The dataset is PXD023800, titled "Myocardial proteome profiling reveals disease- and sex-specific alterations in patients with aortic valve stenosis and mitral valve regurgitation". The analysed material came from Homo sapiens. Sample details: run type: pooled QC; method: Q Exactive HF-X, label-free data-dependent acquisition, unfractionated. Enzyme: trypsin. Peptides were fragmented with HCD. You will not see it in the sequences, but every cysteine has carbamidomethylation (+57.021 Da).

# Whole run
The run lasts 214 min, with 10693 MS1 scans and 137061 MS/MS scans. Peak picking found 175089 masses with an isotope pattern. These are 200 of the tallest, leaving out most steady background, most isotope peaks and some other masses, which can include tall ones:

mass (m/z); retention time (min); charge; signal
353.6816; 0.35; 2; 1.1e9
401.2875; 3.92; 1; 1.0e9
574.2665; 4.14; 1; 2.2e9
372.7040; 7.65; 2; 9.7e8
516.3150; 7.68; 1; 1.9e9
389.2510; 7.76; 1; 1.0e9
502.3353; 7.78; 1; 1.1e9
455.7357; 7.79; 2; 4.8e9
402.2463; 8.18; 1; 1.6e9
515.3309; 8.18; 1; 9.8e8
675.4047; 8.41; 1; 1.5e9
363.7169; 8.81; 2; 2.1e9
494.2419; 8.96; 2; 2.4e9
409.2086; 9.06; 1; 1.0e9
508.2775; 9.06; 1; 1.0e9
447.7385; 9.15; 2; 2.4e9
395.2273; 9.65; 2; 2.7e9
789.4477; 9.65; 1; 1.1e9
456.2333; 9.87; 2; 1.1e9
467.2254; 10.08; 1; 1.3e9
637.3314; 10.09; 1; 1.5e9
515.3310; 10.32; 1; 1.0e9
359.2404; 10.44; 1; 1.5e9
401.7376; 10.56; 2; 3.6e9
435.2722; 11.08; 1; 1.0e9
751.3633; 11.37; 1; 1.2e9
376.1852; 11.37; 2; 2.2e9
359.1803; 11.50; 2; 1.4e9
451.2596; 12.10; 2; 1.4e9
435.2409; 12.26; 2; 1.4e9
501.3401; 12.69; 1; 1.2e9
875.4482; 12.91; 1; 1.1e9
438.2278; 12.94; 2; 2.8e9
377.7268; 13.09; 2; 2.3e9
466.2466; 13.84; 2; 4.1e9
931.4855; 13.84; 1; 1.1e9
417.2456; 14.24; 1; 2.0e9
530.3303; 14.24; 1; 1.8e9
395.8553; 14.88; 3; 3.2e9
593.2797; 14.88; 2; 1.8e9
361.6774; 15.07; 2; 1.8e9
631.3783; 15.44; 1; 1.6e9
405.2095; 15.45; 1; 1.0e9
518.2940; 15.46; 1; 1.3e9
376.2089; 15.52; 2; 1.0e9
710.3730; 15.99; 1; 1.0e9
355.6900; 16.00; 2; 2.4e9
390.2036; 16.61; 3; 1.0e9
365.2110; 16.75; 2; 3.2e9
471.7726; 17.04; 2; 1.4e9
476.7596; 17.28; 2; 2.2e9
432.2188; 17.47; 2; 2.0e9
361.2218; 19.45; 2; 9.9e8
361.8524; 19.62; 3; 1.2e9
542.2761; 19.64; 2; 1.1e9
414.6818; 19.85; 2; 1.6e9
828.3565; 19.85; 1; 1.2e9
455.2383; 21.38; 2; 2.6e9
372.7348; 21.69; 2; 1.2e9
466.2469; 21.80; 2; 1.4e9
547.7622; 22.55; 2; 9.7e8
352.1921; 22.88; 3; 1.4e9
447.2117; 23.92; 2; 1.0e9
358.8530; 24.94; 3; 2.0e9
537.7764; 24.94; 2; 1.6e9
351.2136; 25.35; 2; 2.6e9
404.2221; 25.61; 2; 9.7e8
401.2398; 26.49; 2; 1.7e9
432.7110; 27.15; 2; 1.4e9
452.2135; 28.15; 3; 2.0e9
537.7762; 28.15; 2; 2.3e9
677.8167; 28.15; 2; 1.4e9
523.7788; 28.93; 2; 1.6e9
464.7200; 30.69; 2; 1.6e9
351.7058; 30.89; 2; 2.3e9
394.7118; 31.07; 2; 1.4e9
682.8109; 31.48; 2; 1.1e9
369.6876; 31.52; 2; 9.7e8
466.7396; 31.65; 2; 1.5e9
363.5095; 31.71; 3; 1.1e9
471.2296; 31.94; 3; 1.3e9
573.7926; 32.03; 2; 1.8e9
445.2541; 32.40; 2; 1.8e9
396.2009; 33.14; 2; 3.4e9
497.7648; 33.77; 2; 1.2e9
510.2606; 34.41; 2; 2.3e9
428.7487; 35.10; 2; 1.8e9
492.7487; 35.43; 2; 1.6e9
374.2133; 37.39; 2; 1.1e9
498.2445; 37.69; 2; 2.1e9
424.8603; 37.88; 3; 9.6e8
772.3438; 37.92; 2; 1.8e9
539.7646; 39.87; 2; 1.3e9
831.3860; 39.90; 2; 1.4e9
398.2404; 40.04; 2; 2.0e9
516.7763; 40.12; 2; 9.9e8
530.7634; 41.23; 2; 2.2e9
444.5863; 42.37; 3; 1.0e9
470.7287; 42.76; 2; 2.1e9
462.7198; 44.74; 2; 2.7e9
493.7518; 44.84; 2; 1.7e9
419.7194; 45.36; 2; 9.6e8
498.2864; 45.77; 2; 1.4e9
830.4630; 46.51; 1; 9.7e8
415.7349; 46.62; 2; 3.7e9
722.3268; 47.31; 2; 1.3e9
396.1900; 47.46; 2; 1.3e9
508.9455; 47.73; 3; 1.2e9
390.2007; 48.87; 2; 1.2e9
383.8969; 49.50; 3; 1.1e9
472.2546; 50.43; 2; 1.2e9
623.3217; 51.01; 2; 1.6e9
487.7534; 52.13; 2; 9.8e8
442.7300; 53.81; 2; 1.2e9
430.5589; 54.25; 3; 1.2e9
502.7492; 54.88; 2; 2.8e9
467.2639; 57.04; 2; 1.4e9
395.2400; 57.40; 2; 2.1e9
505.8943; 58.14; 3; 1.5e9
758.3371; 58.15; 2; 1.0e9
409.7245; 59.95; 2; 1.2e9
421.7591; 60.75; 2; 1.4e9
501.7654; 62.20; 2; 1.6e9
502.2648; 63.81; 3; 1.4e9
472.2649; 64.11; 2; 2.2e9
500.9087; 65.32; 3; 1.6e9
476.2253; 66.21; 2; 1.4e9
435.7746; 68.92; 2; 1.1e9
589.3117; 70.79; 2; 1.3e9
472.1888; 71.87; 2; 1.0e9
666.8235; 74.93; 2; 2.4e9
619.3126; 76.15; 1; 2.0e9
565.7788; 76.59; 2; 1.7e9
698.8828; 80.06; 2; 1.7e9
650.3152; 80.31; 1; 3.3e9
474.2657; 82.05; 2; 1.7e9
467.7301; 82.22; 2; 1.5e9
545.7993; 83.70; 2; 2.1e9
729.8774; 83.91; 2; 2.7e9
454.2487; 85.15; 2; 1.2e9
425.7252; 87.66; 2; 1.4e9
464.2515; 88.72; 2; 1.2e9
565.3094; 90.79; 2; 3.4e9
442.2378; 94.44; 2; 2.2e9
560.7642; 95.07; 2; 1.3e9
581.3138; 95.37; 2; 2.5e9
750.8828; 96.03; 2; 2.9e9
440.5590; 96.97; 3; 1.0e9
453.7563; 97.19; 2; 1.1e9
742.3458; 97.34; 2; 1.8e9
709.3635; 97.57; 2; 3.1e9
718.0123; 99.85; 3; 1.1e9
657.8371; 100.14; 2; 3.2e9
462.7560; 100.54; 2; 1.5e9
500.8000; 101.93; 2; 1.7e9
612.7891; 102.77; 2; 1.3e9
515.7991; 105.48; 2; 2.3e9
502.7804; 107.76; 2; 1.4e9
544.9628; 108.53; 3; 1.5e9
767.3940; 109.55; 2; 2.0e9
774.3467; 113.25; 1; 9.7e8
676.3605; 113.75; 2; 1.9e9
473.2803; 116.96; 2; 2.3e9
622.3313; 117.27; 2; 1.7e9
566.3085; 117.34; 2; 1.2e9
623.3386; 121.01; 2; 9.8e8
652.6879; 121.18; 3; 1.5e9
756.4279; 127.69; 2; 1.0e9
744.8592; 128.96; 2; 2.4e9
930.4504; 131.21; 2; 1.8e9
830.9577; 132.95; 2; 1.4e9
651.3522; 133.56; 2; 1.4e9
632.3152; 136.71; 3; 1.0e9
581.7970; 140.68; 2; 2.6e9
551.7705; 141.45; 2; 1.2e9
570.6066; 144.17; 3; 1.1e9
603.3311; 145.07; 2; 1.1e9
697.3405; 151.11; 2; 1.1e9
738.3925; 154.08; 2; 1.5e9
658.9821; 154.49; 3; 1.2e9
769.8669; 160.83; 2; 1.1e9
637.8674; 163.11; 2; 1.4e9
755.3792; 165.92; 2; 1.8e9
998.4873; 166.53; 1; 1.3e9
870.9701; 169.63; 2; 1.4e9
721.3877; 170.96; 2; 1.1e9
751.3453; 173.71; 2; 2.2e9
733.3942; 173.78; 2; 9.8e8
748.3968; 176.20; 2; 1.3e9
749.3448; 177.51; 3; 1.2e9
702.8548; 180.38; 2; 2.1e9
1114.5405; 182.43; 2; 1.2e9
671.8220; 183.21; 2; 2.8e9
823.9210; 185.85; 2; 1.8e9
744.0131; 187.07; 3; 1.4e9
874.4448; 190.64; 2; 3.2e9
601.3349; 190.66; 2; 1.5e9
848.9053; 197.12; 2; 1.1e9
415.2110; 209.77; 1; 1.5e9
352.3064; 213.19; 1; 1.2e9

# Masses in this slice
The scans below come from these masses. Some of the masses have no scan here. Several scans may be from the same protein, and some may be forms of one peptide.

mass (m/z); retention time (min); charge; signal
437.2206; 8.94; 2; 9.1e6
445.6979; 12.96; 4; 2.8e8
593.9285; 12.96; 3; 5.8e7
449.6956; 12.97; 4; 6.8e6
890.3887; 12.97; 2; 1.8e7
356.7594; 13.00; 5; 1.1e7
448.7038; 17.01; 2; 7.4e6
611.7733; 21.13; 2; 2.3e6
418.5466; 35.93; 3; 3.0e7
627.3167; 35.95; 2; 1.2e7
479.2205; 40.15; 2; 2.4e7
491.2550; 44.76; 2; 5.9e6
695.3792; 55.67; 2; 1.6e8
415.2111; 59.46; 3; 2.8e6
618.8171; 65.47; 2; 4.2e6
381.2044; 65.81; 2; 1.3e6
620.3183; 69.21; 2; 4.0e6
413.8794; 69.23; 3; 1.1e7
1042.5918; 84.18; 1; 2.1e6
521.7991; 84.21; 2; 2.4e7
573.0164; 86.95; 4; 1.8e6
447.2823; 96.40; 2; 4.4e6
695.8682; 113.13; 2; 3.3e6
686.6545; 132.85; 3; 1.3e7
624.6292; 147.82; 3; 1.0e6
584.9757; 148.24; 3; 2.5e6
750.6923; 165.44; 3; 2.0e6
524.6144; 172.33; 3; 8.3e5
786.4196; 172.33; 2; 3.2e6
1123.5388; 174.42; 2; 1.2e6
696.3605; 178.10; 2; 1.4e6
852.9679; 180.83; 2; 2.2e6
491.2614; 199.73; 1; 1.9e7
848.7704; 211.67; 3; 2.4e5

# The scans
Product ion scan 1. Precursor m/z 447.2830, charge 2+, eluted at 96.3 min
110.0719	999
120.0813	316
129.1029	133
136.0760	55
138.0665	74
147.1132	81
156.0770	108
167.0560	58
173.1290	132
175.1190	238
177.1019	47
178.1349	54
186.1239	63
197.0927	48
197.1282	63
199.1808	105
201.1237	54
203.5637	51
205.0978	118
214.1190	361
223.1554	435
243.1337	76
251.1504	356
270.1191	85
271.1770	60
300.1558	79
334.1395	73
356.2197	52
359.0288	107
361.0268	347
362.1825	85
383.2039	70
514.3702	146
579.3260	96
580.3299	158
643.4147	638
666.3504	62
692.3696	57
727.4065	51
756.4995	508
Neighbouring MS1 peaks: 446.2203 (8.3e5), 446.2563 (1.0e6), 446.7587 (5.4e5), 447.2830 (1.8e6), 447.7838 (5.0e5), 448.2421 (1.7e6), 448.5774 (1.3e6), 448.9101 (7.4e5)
Ion assignments: 175.1190: y1 +R; 514.3702: y4 +LLL; 643.4147: y5 +E; 756.4995: y6 +L; 251.1504: b2 +HL; 271.1770: y2-NH3; 362.1825: b3-H2O; 223.1554: a2; 243.1337: internal LE; 356.2197: internal LEL; 110.0719: Imm-H
Assignment: HLELLLR [firm, 98%]
Protein: NLR family member X1 (NLRX1, Q86UT6) (or a close relative)

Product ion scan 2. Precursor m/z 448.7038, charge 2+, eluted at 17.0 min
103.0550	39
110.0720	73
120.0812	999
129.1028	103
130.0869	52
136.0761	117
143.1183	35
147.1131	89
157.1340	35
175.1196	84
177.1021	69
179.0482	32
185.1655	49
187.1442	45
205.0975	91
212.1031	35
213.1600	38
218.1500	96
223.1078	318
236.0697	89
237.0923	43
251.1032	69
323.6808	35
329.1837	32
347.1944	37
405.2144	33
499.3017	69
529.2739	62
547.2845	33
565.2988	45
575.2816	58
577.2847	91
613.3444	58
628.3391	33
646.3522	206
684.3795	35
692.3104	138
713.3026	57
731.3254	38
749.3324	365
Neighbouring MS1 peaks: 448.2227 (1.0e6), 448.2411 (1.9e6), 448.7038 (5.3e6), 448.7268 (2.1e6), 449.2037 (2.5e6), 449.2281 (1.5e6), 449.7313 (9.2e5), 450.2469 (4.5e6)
Ion assignments: 147.1131: y1 +K; 218.1500: y2 +A; 347.1944: y3 +E; 577.2847: y5 +TE; 692.3104: y6 +D; 749.3324: y7 +G; 205.0975: b2 +FG; 129.1028: y1-H2O; 130.0869: y1-NH3; 329.1837: y3-H2O; 731.3254: y7-H2O; 177.1021: a2; 120.0812: Imm-F
Assignment: FGDTEEAK [firm, 99%]
Protein: Alpha-1-antitrypsin (SERPINA1, P01009)

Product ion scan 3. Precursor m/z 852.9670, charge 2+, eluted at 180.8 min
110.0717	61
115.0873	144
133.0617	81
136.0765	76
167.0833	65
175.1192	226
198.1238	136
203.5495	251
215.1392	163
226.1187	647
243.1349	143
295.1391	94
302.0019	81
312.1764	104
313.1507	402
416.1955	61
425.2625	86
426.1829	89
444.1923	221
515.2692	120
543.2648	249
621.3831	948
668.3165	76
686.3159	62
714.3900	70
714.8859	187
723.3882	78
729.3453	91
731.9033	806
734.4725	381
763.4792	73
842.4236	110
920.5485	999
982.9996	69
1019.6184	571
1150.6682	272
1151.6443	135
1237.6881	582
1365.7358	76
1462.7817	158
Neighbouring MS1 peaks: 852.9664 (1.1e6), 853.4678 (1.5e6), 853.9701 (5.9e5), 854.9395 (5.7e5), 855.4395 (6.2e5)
Ion assignments: 175.1192: y1 +R; 312.1764: y2 +H; 425.2625: y3 +L; 621.3831: y5 +PV; 734.4725: y6 +L; 920.5485: y7 +W; 1019.6184: y8 +V; 1150.6682: y9 +M; 1237.6881: y10 +S; 1365.7358: y11 +Q; 1462.7817: y12 +P; 731.9033: y12++; 243.1349: b2 +LE; 686.3159: b6; 723.3882: y12-NH3++; 668.3165: b6-H2O; 215.1392: a2; 198.1238: internal PQ-CO; 226.1187: internal PQ; 295.1391: internal PQS-H2O; 313.1507: internal PQS; 444.1923: internal PQSM; 110.0717: Imm-H
Assignment: LEPQSMVWLPVLHR [firm, 99%]
Protein: Dystrophin (DMD, P11532) (or a close relative)

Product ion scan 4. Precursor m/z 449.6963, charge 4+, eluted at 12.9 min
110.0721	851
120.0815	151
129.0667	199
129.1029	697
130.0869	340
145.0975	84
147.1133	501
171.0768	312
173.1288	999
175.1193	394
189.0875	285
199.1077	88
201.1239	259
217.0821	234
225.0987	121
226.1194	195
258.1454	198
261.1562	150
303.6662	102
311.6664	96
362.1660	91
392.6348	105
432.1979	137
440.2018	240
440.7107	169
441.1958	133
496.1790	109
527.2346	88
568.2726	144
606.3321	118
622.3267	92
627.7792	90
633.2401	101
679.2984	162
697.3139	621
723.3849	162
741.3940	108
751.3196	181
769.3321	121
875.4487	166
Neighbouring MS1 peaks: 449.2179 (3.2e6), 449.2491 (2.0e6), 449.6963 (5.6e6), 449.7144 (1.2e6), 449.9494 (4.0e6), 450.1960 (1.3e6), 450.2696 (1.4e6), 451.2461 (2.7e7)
Ion assignments: 147.1133: y1 +K; 261.1562: y2 +N; 622.3267: y5 +P(+15.99)TF; 311.6664: y5++; 627.7792: y10++; 527.2346: y13+++ +TSH; 217.0821: b2 +TD; 129.1029: y1-H2O; 130.0869: y1-NH3; 189.0875: a2; 496.1790: internal HDQD; 110.0721: Imm-H; 120.0815: Imm-F
Assignment: TDTSHHDQDHP(+15.99)TFNK [speculative, 25%]; or TDTSHHDQDH(+15.99)PTFNK [speculative, 5%]; or TDTSHH(+15.99)DQDHPTFNK [speculative, 5%]
The fragments leave the site open.
Protein: Alpha-1-antitrypsin (SERPINA1, P01009), if the peptide is right

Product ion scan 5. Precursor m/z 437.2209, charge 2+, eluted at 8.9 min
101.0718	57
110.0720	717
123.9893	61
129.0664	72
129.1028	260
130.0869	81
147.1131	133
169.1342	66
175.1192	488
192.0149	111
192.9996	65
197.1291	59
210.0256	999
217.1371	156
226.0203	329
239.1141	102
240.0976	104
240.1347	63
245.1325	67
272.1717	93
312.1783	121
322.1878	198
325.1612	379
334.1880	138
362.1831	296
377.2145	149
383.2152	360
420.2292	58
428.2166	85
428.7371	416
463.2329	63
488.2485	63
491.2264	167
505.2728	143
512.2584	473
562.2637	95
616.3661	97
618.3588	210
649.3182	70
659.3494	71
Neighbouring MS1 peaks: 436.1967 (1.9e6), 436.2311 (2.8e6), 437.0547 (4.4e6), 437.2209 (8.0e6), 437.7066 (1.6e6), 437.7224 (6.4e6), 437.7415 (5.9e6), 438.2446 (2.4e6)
Ion assignments: 175.1192: y1 +R; 312.1783: y2 +H; 383.2152: y3 +A; 512.2584: y4 +E; 649.3182: y5 +H; 325.1612: y5++; 362.1831: b3 +(-17.03)-QLH; 491.2264: b4 +E; 562.2637: b5 +A; 197.1291: a2; 334.1880: a3; 463.2329: a4; 428.2166: parent-H2O++; 101.0718: Imm-Q; 110.0720: Imm-H
Assignment: (-17.03)-QLHEAHR [firm, 99%]
Protein: Dystrophin (DMD, P11532)

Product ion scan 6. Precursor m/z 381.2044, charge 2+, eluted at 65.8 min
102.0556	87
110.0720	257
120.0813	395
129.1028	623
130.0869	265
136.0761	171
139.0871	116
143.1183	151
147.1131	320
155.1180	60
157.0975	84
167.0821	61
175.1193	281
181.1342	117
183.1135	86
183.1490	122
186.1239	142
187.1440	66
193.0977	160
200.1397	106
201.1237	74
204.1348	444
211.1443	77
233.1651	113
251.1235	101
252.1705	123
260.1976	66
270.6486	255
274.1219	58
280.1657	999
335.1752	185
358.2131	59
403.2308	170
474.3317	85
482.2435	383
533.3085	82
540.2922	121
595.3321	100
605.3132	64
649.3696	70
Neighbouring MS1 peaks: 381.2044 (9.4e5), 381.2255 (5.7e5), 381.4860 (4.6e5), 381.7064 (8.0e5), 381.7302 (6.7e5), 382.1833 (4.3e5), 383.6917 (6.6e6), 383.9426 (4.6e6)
Ion assignments: 147.1131: y1 +K; 204.1348: y2 +G; 335.1752: y3 +M; 482.2435: y4 +F; 595.3321: y5 +L; 167.0821: b2 +S(-18.01)P; 280.1657: b3 +L; 129.1028: y1-H2O; 130.0869: y1-NH3; 186.1239: y2-H2O; 139.0871: a2; 252.1705: a3; 183.1490: internal PL-CO; 211.1443: internal PL; 358.2131: internal PLF; 120.0813: Imm-F
Assignment: S(-18.01)PLFMGK [good, 90%]
Protein: Alpha-1-antitrypsin (SERPINA1, P01009)

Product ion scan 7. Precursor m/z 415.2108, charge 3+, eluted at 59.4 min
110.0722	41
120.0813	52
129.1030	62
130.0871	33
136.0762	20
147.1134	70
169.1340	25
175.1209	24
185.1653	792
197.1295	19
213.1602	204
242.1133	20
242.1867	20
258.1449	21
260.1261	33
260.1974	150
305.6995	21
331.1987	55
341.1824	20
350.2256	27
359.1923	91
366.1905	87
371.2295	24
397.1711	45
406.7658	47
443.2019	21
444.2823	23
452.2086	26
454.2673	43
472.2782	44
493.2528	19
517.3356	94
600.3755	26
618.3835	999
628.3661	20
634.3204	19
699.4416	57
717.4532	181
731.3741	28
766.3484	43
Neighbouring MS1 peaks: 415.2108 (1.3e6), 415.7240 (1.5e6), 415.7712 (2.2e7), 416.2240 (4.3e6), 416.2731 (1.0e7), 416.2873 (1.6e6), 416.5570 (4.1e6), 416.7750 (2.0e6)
Ion assignments: 175.1209: y1 +R; 493.2528: y3 +W(+3.99)Q; 766.3484: y6 +SAD; 452.2086: y7++ +H; 443.2019: y7-H2O++; 110.0722: Imm-H
Assignment: LNLHSADW(+3.99)QR [tentative, 40%]
Protein: Dystrophin (DMD, P11532), if the peptide is right

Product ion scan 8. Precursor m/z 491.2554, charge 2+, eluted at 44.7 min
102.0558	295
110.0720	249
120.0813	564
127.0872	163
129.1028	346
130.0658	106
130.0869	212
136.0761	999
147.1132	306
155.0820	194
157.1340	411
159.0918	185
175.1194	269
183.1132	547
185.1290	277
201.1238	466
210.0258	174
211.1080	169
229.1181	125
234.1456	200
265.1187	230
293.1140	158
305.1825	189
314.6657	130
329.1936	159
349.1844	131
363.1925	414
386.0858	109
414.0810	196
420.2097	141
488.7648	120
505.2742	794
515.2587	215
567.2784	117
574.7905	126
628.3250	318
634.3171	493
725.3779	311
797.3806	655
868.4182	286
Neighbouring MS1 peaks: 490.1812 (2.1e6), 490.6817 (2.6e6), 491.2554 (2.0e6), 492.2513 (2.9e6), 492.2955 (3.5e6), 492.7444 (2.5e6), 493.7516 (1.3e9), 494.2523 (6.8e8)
Ion assignments: 175.1194: y1 +R; 349.1844: y3 +SS; 505.2742: y5 +GV; 634.3171: y6 +E; 797.3806: y7 +Y; 868.4182: y8 +A; 185.1290: b2 +LA; 157.1340: a2; 102.0558: Imm-E; 136.0761: Imm-Y
Assignment: LAYEGVSSR [firm, 99%]
Protein: NLR family member X1 (NLRX1, Q86UT6)

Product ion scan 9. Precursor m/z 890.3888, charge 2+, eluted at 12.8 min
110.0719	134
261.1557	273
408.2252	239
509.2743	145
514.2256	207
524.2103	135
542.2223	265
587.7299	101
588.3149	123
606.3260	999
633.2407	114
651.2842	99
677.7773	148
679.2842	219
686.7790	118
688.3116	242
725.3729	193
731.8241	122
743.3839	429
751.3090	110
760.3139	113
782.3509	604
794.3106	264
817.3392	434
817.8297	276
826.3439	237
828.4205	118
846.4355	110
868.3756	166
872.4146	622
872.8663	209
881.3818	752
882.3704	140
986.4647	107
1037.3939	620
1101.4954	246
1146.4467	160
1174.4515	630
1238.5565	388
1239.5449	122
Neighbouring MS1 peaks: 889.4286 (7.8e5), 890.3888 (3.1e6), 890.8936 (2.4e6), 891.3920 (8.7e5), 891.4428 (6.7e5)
Ion assignments: 261.1557: y2 +NK; 408.2252: y3 +F; 509.2743: y4 +T; 606.3260: y5 +P; 743.3839: y6 +H; 986.4647: y8 +QD; 1101.4954: y9 +D; 1238.5565: y10 +H; 688.3116: y11++ +H; 731.8241: y12++ +S; 782.3509: y13++ +T; 542.2223: b5; 679.2842: b6 +H; 794.3106: b7 +D; 1037.3939: b9 +QD; 1174.4515: b10 +H; 587.7299: b10++; 686.7790: b12++ +PT; 760.3139: b13++ +F; 817.3392: b14++ +N; 588.3149: y5-H2O; 725.3729: y6-H2O; 524.2103: b5-H2O; 677.7773: b12-H2O++; 751.3090: b13-H2O++; 514.2256: a5; 651.2842: a6; 881.3818: parent-H2O++; 110.0719: Imm-H
Assignment: TDTSHHDQDHPTFNK [firm, 99%]
Protein: Alpha-1-antitrypsin (SERPINA1, P01009)

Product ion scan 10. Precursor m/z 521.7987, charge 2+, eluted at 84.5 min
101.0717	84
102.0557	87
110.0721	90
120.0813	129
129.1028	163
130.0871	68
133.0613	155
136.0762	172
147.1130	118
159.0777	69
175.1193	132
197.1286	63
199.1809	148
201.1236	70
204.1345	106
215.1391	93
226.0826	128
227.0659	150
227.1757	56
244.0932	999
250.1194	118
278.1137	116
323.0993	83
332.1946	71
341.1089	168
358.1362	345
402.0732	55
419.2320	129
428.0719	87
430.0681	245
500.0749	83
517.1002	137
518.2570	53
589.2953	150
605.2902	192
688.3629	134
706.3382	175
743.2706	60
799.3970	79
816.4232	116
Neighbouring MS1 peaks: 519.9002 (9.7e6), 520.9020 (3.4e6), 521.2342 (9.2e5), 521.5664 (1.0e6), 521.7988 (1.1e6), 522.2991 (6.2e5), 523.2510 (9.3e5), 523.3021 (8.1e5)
Ion assignments: 175.1193: y1 +R; 518.2570: y4 +VED; 589.2953: y5 +A; 688.3629: y6 +V; 816.4232: y7 +Q; 227.1757: b2 +LL; 799.3970: y7-NH3; 199.1809: a2; 101.0717: Imm-Q; 102.0557: Imm-E
Assignment: LLQVAVEDR [firm, 99%]
Protein: Dystrophin (DMD, P11532)

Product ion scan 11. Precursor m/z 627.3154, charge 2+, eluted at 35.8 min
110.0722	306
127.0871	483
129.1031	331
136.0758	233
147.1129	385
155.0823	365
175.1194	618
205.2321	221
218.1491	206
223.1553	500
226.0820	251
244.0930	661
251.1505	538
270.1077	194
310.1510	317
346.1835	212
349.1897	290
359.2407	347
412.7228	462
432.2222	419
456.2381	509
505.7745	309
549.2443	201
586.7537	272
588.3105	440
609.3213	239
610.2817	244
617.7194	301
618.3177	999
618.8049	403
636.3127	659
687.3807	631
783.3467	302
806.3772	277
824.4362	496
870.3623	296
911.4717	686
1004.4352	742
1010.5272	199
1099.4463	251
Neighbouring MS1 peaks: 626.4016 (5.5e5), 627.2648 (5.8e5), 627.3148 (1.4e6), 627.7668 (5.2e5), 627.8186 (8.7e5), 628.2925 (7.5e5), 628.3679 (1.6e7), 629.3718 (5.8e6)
Ion assignments: 175.1194: y1 +R; 359.2407: y3 +LA; 588.3105: y5 +ND; 687.3807: y6 +V; 824.4362: y7 +H; 412.7228: y7++; 911.4717: y8 +S; 456.2381: y8++; 505.7745: y9++ +V; 244.0930: b2 +EN; 226.0820: b2-H2O; 549.2443: b5-H2O; 618.8049: parent-NH3++; 110.0722: Imm-H
Assignment: ENVSHVNDLAR [firm, 99%]
Protein: Dystrophin (DMD, P11532)
Probable second peptide in the scan: GPDNSM(+15.99)GFGAER (2+), giving 155.0823: b2; 270.1077: b3; 432.2222: y4; 636.3127: y6; 783.3467: y7; 1099.4463: y10

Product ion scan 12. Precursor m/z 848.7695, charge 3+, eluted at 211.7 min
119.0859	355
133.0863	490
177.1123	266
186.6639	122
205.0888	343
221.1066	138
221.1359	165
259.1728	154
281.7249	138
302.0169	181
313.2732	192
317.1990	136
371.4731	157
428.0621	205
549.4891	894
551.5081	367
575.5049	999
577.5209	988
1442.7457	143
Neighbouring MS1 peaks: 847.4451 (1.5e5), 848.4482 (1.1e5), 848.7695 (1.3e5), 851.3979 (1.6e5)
Ion assignments: -
Assignment: unidentified

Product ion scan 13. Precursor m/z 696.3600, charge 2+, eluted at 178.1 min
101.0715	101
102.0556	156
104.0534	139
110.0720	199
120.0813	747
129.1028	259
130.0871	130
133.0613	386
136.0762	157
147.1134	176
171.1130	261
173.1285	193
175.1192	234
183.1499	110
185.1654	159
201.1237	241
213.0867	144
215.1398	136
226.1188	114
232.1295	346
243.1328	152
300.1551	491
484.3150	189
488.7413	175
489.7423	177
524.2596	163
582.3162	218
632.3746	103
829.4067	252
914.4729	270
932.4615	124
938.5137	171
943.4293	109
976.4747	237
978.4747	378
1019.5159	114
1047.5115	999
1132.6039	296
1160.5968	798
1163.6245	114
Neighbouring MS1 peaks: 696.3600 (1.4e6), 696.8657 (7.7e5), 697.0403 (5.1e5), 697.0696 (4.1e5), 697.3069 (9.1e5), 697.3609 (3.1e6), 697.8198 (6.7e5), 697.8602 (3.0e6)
Ion assignments: 133.0613: y1 +N; 232.1295: y2 +V; 243.1328: b2 +EL; 829.4067: b7; 976.4747: b8 +F; 488.7413: b8++; 1047.5115: b9 +A; 524.2596: b9++; 1160.5968: b10 +L; 102.0556: a1; 215.1398: a2; 1019.5159: a9; 1132.6039: a10; 173.1285: internal TV-CO; 201.1237: internal TV; 120.0813: Imm-F
Assignment: ELDRDTVFALVN [firm, 98%]
Protein: Alpha-1-antitrypsin (SERPINA1, P01009)

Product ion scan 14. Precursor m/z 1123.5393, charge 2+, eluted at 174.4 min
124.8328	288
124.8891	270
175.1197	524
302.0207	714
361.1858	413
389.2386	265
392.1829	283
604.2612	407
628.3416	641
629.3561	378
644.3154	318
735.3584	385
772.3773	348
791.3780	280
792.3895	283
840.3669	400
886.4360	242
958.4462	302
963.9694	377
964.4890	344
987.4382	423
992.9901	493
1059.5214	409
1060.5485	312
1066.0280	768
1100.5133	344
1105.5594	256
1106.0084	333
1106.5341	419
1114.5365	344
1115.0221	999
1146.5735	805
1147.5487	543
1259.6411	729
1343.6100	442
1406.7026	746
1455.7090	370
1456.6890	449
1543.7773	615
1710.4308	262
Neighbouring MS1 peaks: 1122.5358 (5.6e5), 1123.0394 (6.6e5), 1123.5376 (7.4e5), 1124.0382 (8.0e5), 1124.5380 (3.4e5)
Ion assignments: 175.1197: y1 +R; 644.3154: y5; 772.3773: y6 +Q; 1059.5214: y9 +TSV; 1146.5735: y10 +S; 1259.6411: y11 +L; 1406.7026: y12 +F; 1543.7773: y13 +H; 963.9694: y17++; 1066.0280: y19++ +FG; 840.3669: b8; 987.4382: b9 +F; 1100.5133: b10 +L; 1456.6890: b14-H2O; 1114.5365: parent-H2O++; 1115.0221: parent-NH3++
Assignment: DFGPASQHFLSTSVQGPWER [firm, 99%]
Protein: Dystrophin (DMD, P11532)

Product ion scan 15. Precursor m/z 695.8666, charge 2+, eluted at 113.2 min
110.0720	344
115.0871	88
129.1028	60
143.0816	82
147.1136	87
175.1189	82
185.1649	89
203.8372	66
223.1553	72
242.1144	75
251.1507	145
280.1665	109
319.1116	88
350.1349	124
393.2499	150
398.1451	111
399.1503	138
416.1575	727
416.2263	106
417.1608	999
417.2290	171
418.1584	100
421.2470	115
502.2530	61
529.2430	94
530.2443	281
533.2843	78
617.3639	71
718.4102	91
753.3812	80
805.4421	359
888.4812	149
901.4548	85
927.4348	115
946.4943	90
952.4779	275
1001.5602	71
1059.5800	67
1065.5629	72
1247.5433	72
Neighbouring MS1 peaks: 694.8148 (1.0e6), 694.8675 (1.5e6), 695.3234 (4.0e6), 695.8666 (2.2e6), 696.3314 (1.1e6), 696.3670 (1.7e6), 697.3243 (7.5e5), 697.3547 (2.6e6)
Ion assignments: 175.1189: y1 +R; 617.3639: y5; 718.4102: y6 +T; 805.4421: y7 +S; 952.4779: y8 +M(+15.99); 1065.5629: y9 +I; 533.2843: y9++; 888.4812: y8-CH4SO; 1001.5602: y9-CH4SO; 421.2470: b4-H2O
Assignment: EPVIM(+15.99)STLETVR [firm, 99%]
Protein: Dystrophin (DMD, P11532)

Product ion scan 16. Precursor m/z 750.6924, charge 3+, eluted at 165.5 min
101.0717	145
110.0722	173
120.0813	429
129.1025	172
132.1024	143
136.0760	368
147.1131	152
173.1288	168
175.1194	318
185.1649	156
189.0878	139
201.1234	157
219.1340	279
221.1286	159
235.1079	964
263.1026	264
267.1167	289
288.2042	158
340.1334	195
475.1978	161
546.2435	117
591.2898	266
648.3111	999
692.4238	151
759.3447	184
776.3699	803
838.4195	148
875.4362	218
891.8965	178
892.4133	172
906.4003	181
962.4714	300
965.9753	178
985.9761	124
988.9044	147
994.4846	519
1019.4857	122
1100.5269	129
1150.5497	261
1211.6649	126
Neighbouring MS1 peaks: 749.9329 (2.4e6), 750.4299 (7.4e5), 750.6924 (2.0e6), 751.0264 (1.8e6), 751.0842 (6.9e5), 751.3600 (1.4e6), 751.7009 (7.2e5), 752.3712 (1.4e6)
Against scan 14, the neutral mass is about 3.99 Da heavier. The peaks in common include scan 14's b10 and y1. Moved by the same mass, divided by the ion's charge: scan 14's y5 to 648.3111, y6 to 776.3699, y10 to 1150.5497, y17++ to 965.9753.
Ion assignments: 175.1194: y1 +R; 591.2898: y4 +PW(+3.99)E; 648.3111: y5 +G; 776.3699: y6 +Q; 875.4362: y7 +V; 962.4714: y8 +S; 1150.5497: y10 +ST; 838.4195: y14++; 965.9753: y17++ +PAS; 994.4846: y18++ +G; 263.1026: b2 +DF; 1100.5269: b10; 759.3447: y6-NH3; 985.9761: y18-NH3++; 235.1079: a2; 173.1288: internal LS-CO; 189.0878: internal ST; 201.1234: internal LS; 101.0717: Imm-Q; 110.0722: Imm-H; 120.0813: Imm-F
Assignment: DFGPASQHFLSTSVQGPW(+3.99)ER [good, 85%]
Protein: Dystrophin (DMD, P11532)

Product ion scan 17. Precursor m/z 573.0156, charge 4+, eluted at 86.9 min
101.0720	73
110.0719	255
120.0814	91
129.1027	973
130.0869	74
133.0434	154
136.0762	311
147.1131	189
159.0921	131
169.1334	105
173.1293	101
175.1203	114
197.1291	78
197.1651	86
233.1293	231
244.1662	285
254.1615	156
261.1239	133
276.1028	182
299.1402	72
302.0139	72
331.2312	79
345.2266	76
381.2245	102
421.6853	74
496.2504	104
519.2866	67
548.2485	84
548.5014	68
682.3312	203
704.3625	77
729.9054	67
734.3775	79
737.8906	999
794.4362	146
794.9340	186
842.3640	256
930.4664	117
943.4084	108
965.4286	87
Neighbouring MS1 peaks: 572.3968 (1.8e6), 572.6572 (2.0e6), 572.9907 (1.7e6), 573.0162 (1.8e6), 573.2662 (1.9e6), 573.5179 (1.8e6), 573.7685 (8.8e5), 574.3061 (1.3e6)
Ion assignments: 147.1131: y1 +K; 244.1662: y2 +P; 381.2245: y3 +H; 496.2504: y4 +D; 682.3312: y5 +W; 842.3640: y6 +C; 421.6853: y6++; 943.4084: y7 +T; 965.4286: y15++; 548.2485: y17++++ +PY; 197.1291: b2 +VP; 129.1027: y1-H2O; 130.0869: y1-NH3; 169.1334: a2; 101.0720: Imm-Q; 110.0719: Imm-H; 133.0434: Imm-C(cam); 136.0762: Imm-Y; 159.0921: Imm-W; 548.5014: y17++++ 13C
Assignment: VPYYINHETQTTCWDHPK [firm, 99%]
Protein: Dystrophin (DMD, P11532)

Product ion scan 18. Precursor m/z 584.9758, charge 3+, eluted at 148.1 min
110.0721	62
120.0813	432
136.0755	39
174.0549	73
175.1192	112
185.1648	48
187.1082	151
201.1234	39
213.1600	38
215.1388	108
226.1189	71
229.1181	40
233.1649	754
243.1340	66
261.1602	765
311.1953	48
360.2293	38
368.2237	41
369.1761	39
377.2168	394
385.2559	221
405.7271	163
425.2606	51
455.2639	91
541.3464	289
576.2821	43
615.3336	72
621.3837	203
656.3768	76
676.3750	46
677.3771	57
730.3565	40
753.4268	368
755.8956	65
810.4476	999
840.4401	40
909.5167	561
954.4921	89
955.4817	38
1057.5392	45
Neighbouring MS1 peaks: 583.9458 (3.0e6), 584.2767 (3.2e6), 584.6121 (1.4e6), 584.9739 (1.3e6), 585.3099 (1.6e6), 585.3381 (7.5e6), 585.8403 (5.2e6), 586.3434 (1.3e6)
Ion assignments: 175.1192: y1 +R; 425.2606: y3 +LH; 621.3837: y5 +PV; 311.1953: y5++; 755.8956: y12++; 243.1340: b2 +LE; 215.1388: a2; 110.0721: Imm-H
Assignment: LEPQSM(+15.99)VW(+31.99)LPVLHR [speculative, 30%]
Protein: Dystrophin (DMD, P11532) (or a close relative), if the peptide is right

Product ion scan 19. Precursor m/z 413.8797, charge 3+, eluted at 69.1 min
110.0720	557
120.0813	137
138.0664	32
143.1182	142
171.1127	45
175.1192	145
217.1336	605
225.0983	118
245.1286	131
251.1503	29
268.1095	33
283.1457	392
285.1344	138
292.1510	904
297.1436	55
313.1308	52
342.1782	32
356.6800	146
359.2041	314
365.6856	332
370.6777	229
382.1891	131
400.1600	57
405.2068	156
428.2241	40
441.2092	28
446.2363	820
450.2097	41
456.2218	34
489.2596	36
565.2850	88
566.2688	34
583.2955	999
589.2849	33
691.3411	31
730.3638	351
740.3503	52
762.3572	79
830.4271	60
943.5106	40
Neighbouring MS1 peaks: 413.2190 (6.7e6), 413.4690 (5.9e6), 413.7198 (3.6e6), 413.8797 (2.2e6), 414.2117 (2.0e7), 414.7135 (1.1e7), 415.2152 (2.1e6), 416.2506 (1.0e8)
Ion assignments: 175.1192: y1 +R; 489.2596: y3 +WQ; 245.1286: y3++; 762.3572: y6 +SAD; 450.2097: y7++ +H; 441.2092: y7-H2O++; 110.0720: Imm-H
Assignment: LNLHSADWQR [good, 90%]
Protein: Dystrophin (DMD, P11532)

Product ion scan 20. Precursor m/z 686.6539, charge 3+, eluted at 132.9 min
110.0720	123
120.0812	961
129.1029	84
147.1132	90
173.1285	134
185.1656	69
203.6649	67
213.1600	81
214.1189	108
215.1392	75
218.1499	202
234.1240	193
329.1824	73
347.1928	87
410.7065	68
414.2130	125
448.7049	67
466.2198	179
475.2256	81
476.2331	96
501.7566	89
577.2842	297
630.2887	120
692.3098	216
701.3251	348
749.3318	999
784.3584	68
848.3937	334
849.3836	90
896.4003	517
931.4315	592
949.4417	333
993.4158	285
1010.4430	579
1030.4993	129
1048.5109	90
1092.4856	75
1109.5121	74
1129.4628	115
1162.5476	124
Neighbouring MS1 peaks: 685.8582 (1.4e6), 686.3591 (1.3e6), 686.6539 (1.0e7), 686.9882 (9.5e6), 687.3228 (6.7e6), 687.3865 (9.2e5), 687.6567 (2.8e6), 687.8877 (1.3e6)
Relative to scan 2, this peptide measures about 1161.55 Da heavier. Recurring here: that scan's y1, y2, y3, y5, y6 and y7.
Ion assignments: 147.1132: y1 +K; 218.1499: y2 +A; 347.1928: y3 +E; 476.2331: y4 +E; 577.2842: y5 +T; 692.3098: y6 +D; 749.3318: y7 +G; 896.4003: y8 +F; 448.7049: y8++; 1010.4430: y9 +N; 1109.5121: y10 +V; 414.2130: b3 +LYH; 630.2887: b5 +SE; 701.3251: b6 +A; 848.3937: b7 +F; 949.4417: b8 +T; 475.2256: b8++; 1048.5109: b9 +V; 1162.5476: b10 +N; 129.1029: y1-H2O; 329.1824: y3-H2O; 993.4158: y9-NH3; 1092.4856: y10-NH3; 931.4315: b8-H2O; 466.2198: b8-H2O++; 1030.4993: b9-H2O; 214.1189: internal VN; 110.0720: Imm-H; 120.0812: Imm-F
Assignment: LYHSEAFTVNFGDTEEAK [firm, 99%]
Protein: Alpha-1-antitrypsin (SERPINA1, P01009)

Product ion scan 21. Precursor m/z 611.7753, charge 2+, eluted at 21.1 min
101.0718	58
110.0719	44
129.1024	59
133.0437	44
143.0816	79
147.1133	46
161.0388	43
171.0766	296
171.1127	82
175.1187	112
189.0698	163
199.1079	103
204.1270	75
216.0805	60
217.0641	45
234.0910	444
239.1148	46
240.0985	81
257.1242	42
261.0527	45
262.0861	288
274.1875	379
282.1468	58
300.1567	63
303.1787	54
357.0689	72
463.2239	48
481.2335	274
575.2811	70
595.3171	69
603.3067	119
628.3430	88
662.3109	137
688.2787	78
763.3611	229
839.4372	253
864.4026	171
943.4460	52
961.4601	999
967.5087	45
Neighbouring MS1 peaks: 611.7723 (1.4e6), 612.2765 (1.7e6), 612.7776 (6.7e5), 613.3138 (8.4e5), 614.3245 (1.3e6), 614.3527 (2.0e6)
Ion assignments: 175.1187: y1 +R; 274.1875: y2 +V; 575.2811: y5 +GED; 662.3109: y6 +S; 763.3611: y7 +T; 864.4026: y8 +T; 961.4601: y9 +P; 481.2335: y9++; 262.0861: b2 +CT; 943.4460: y9-H2O; 133.0437: a1; 234.0910: a2; 171.1127: internal TP-CO; 199.1079: internal TP; 282.1468: internal TPT-H2O; 300.1567: internal TPT
Assignment: CTPTTSGEDVR [firm, 99%]
Protein: Dystrophin (DMD, P11532)

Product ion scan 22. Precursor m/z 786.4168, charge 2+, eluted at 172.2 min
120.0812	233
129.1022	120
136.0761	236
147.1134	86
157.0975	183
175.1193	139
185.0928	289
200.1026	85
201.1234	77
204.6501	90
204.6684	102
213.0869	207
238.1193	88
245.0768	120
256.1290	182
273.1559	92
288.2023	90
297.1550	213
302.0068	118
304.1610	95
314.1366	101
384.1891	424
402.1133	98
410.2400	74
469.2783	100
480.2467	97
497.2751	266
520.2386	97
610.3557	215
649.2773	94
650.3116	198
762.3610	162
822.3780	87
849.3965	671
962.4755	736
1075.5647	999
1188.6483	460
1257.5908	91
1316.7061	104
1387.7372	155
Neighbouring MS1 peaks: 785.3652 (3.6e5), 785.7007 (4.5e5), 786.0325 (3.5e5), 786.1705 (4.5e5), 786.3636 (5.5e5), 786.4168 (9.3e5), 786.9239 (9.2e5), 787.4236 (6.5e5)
Ion assignments: 175.1193: y1 +R; 304.1610: y2 +E; 520.2386: y4 +SE; 649.2773: y5 +E; 762.3610: y6 +L; 849.3965: y7 +S; 962.4755: y8 +I; 1075.5647: y9 +L; 1188.6483: y10 +I; 1316.7061: y11 +Q; 1387.7372: y12 +A; 185.0928: b2 +SP; 256.1290: b3 +A; 384.1891: b4 +Q; 497.2751: b5 +I; 610.3557: b6 +L; 238.1193: b3-H2O; 480.2467: b5-NH3; 157.0975: a2; 469.2783: a5; 200.1026: internal AQ; 201.1234: internal IS; 297.1550: internal PAQ; 410.2400: internal PAQI
Assignment: SPAQILISLESEER [firm, 99%]
Protein: Dystrophin (DMD, P11532)

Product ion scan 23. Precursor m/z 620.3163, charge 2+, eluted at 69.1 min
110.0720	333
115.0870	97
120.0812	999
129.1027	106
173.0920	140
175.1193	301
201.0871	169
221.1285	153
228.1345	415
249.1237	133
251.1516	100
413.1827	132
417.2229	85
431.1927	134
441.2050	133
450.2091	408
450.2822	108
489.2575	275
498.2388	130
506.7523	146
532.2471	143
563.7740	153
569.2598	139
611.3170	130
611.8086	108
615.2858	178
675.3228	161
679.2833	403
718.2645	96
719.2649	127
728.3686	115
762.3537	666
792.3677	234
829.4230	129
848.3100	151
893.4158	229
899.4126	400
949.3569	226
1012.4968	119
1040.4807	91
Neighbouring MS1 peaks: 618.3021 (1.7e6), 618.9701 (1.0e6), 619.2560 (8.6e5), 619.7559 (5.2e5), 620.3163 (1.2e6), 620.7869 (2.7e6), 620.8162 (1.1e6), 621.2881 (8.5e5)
The same neutral mass as scan 19, at another charge and at about the same time. Recurring here: that scan's y1, y3, y6 and y7++.
Ion assignments: 175.1193: y1 +R; 489.2575: y3 +WQ; 675.3228: y5 +AD; 762.3537: y6 +S; 899.4126: y7 +H; 450.2091: y7++; 1012.4968: y8 +L; 506.7523: y8++; 563.7740: y9++ +N; 228.1345: b2 +LN; 441.2050: y7-H2O++; 498.2388: y8-NH3++; 611.8086: parent-NH3++; 251.1516: internal LH; 110.0720: Imm-H
Assignment: LNLHSADWQR [firm, 99%]
Protein: Dystrophin (DMD, P11532)
Probable second peptide in the scan: EAFTLM(+15.99)DQNR (2+), giving 201.0871: b2; 417.2229: y3; 532.2471: y4; 679.2833: y5; 792.3677: y6; 893.4158: y7; 1040.4807: y8

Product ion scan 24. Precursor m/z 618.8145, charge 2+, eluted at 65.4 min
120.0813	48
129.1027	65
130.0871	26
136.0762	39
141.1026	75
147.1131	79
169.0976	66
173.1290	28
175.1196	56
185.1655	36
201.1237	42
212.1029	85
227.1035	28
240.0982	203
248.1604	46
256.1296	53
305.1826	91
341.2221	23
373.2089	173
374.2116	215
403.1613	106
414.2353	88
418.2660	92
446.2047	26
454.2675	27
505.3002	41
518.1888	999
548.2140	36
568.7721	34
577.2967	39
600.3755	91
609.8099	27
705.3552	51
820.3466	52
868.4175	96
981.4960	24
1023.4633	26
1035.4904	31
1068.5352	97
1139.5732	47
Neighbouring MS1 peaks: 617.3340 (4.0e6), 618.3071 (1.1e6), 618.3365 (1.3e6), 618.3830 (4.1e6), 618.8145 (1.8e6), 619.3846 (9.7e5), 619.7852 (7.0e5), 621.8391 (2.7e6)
Ion assignments: 175.1196: y1 +R; 577.2967: y5; 705.3552: y6 +Q; 868.4175: y7 +Y; 981.4960: y8 +L; 1068.5352: y9 +S; 1139.5732: y10 +A; 169.0976: b2 +PA; 256.1296: b3 +S; 141.1026: a2; 609.8099: parent-H2O++; 136.0762: Imm-Y
Assignment: PASLYQSSIDR [firm, 99%]
Protein: Sorbin and SH3 domain-containing protein 2 (SORBS2, O94875)

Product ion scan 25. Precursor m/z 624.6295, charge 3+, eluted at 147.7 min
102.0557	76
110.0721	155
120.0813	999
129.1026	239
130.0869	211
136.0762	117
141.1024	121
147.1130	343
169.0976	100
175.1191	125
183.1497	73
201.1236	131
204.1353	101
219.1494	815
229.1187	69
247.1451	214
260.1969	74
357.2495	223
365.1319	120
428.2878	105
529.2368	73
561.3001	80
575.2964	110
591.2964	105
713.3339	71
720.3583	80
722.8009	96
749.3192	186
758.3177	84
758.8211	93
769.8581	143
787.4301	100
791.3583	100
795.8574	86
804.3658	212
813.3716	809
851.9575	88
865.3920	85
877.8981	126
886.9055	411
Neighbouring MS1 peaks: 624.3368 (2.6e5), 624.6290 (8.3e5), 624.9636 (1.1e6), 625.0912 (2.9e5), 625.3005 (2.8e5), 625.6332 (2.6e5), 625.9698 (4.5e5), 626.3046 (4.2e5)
Ion assignments: 147.1130: y1 +K; 260.1969: y2 +L; 357.2495: y3 +P; 428.2878: y4 +A; 769.8581: y15++; 813.3716: y16++ +S; 886.9055: y17++ +F; 247.1451: b2 +VF; 129.1026: y1-H2O; 130.0869: y1-NH3; 804.3658: y16-H2O++; 877.8981: y17-H2O++; 219.1494: a2; 141.1024: internal AP-CO; 169.0976: internal AP; 201.1236: internal LS; 102.0557: Imm-E; 120.0813: Imm-F
Assignment: VFSNGADLSGVTEEAPLK, carrying a calcium ion in place of two protons (+37.947 Da) at an undetermined site [tentative, 40%]
Protein: Alpha-1-antitrypsin (SERPINA1, P01009), if the peptide is right

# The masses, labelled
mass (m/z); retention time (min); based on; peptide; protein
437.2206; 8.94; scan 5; (-17.03)-QLHEAHR; DMD
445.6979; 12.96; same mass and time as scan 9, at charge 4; TDTSHHDQDHPTFNK; SERPINA1
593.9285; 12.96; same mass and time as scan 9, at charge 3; TDTSHHDQDHPTFNK; SERPINA1
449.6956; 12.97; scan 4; TDTSHHDQDHP(+15.99)TFNK (only a guess); SERPINA1, if the peptide is right
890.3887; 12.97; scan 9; TDTSHHDQDHPTFNK; SERPINA1
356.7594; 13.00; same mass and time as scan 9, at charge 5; TDTSHHDQDHPTFNK; SERPINA1
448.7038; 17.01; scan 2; FGDTEEAK; SERPINA1
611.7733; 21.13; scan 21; CTPTTSGEDVR; DMD
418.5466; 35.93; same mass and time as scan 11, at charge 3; ENVSHVNDLAR; DMD
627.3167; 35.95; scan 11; ENVSHVNDLAR; DMD
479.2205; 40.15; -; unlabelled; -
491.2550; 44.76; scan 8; LAYEGVSSR; NLRX1
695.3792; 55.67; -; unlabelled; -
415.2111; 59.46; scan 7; LNLHSADW(+3.99)QR (only a guess); DMD, if the peptide is right
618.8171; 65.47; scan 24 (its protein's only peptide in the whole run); PASLYQSSIDR; SORBS2 (rests on one peptide)
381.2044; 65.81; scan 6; S(-18.01)PLFMGK; SERPINA1
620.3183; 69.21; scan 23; LNLHSADWQR; DMD
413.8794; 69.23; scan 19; LNLHSADWQR; DMD
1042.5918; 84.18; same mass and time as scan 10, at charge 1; LLQVAVEDR; DMD
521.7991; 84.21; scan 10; LLQVAVEDR; DMD
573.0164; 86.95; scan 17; VPYYINHETQTTCWDHPK; DMD
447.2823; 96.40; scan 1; HLELLLR; NLRX1 (or a close relative)
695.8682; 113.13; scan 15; EPVIM(+15.99)STLETVR; DMD
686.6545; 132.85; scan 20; LYHSEAFTVNFGDTEEAK; SERPINA1
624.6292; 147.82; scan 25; VFSNGADLSGVTEEAPLK with a calcium ion in place of two protons (+37.947 Da) (unlocalised) (only a guess); SERPINA1, if the peptide is right
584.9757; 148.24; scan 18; LEPQSM(+15.99)VW(+31.99)LPVLHR (only a guess); DMD (or a close relative), if the peptide is right
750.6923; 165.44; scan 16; DFGPASQHFLSTSVQGPW(+3.99)ER; DMD
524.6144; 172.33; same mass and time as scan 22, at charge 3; SPAQILISLESEER; DMD
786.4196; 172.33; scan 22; SPAQILISLESEER; DMD
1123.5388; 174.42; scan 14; DFGPASQHFLSTSVQGPWER; DMD
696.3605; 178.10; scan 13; ELDRDTVFALVN; SERPINA1
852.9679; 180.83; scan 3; LEPQSMVWLPVLHR; DMD (or a close relative)
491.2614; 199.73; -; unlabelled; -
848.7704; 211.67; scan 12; unlabelled; -

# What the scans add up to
- Scans 1 and 8: 2 peptides of NLR family member X1 (NLRX1, Q86UT6). These scans cover residues 432-440 and 932-938 of its 975 residues. 1 of the peptides could also come from a close relative.
- Scans 2, 6, 9, 13 and 20: 5 peptides of Alpha-1-antitrypsin (SERPINA1, P01009). These scans cover residues 35-49, 161-178, 199-210 and 405-411 of its 418 residues. Scans 4 and 25 may belong here too.
- Scans 3, 5, 10, 11, 14, 15, 16, 17, 19, 21, 22 and 23: 10 peptides of Dystrophin (DMD, P11532). These scans cover residues 2859-2870, 2918-2927, 2990-3000, 3026-3034, 3037-3063, 3070-3087, 3287-3300, 3360-3370 and 3490-3503 of its 3685 residues. 1 of the peptides could also come from a close relative. Scans 7 and 18 may belong here too.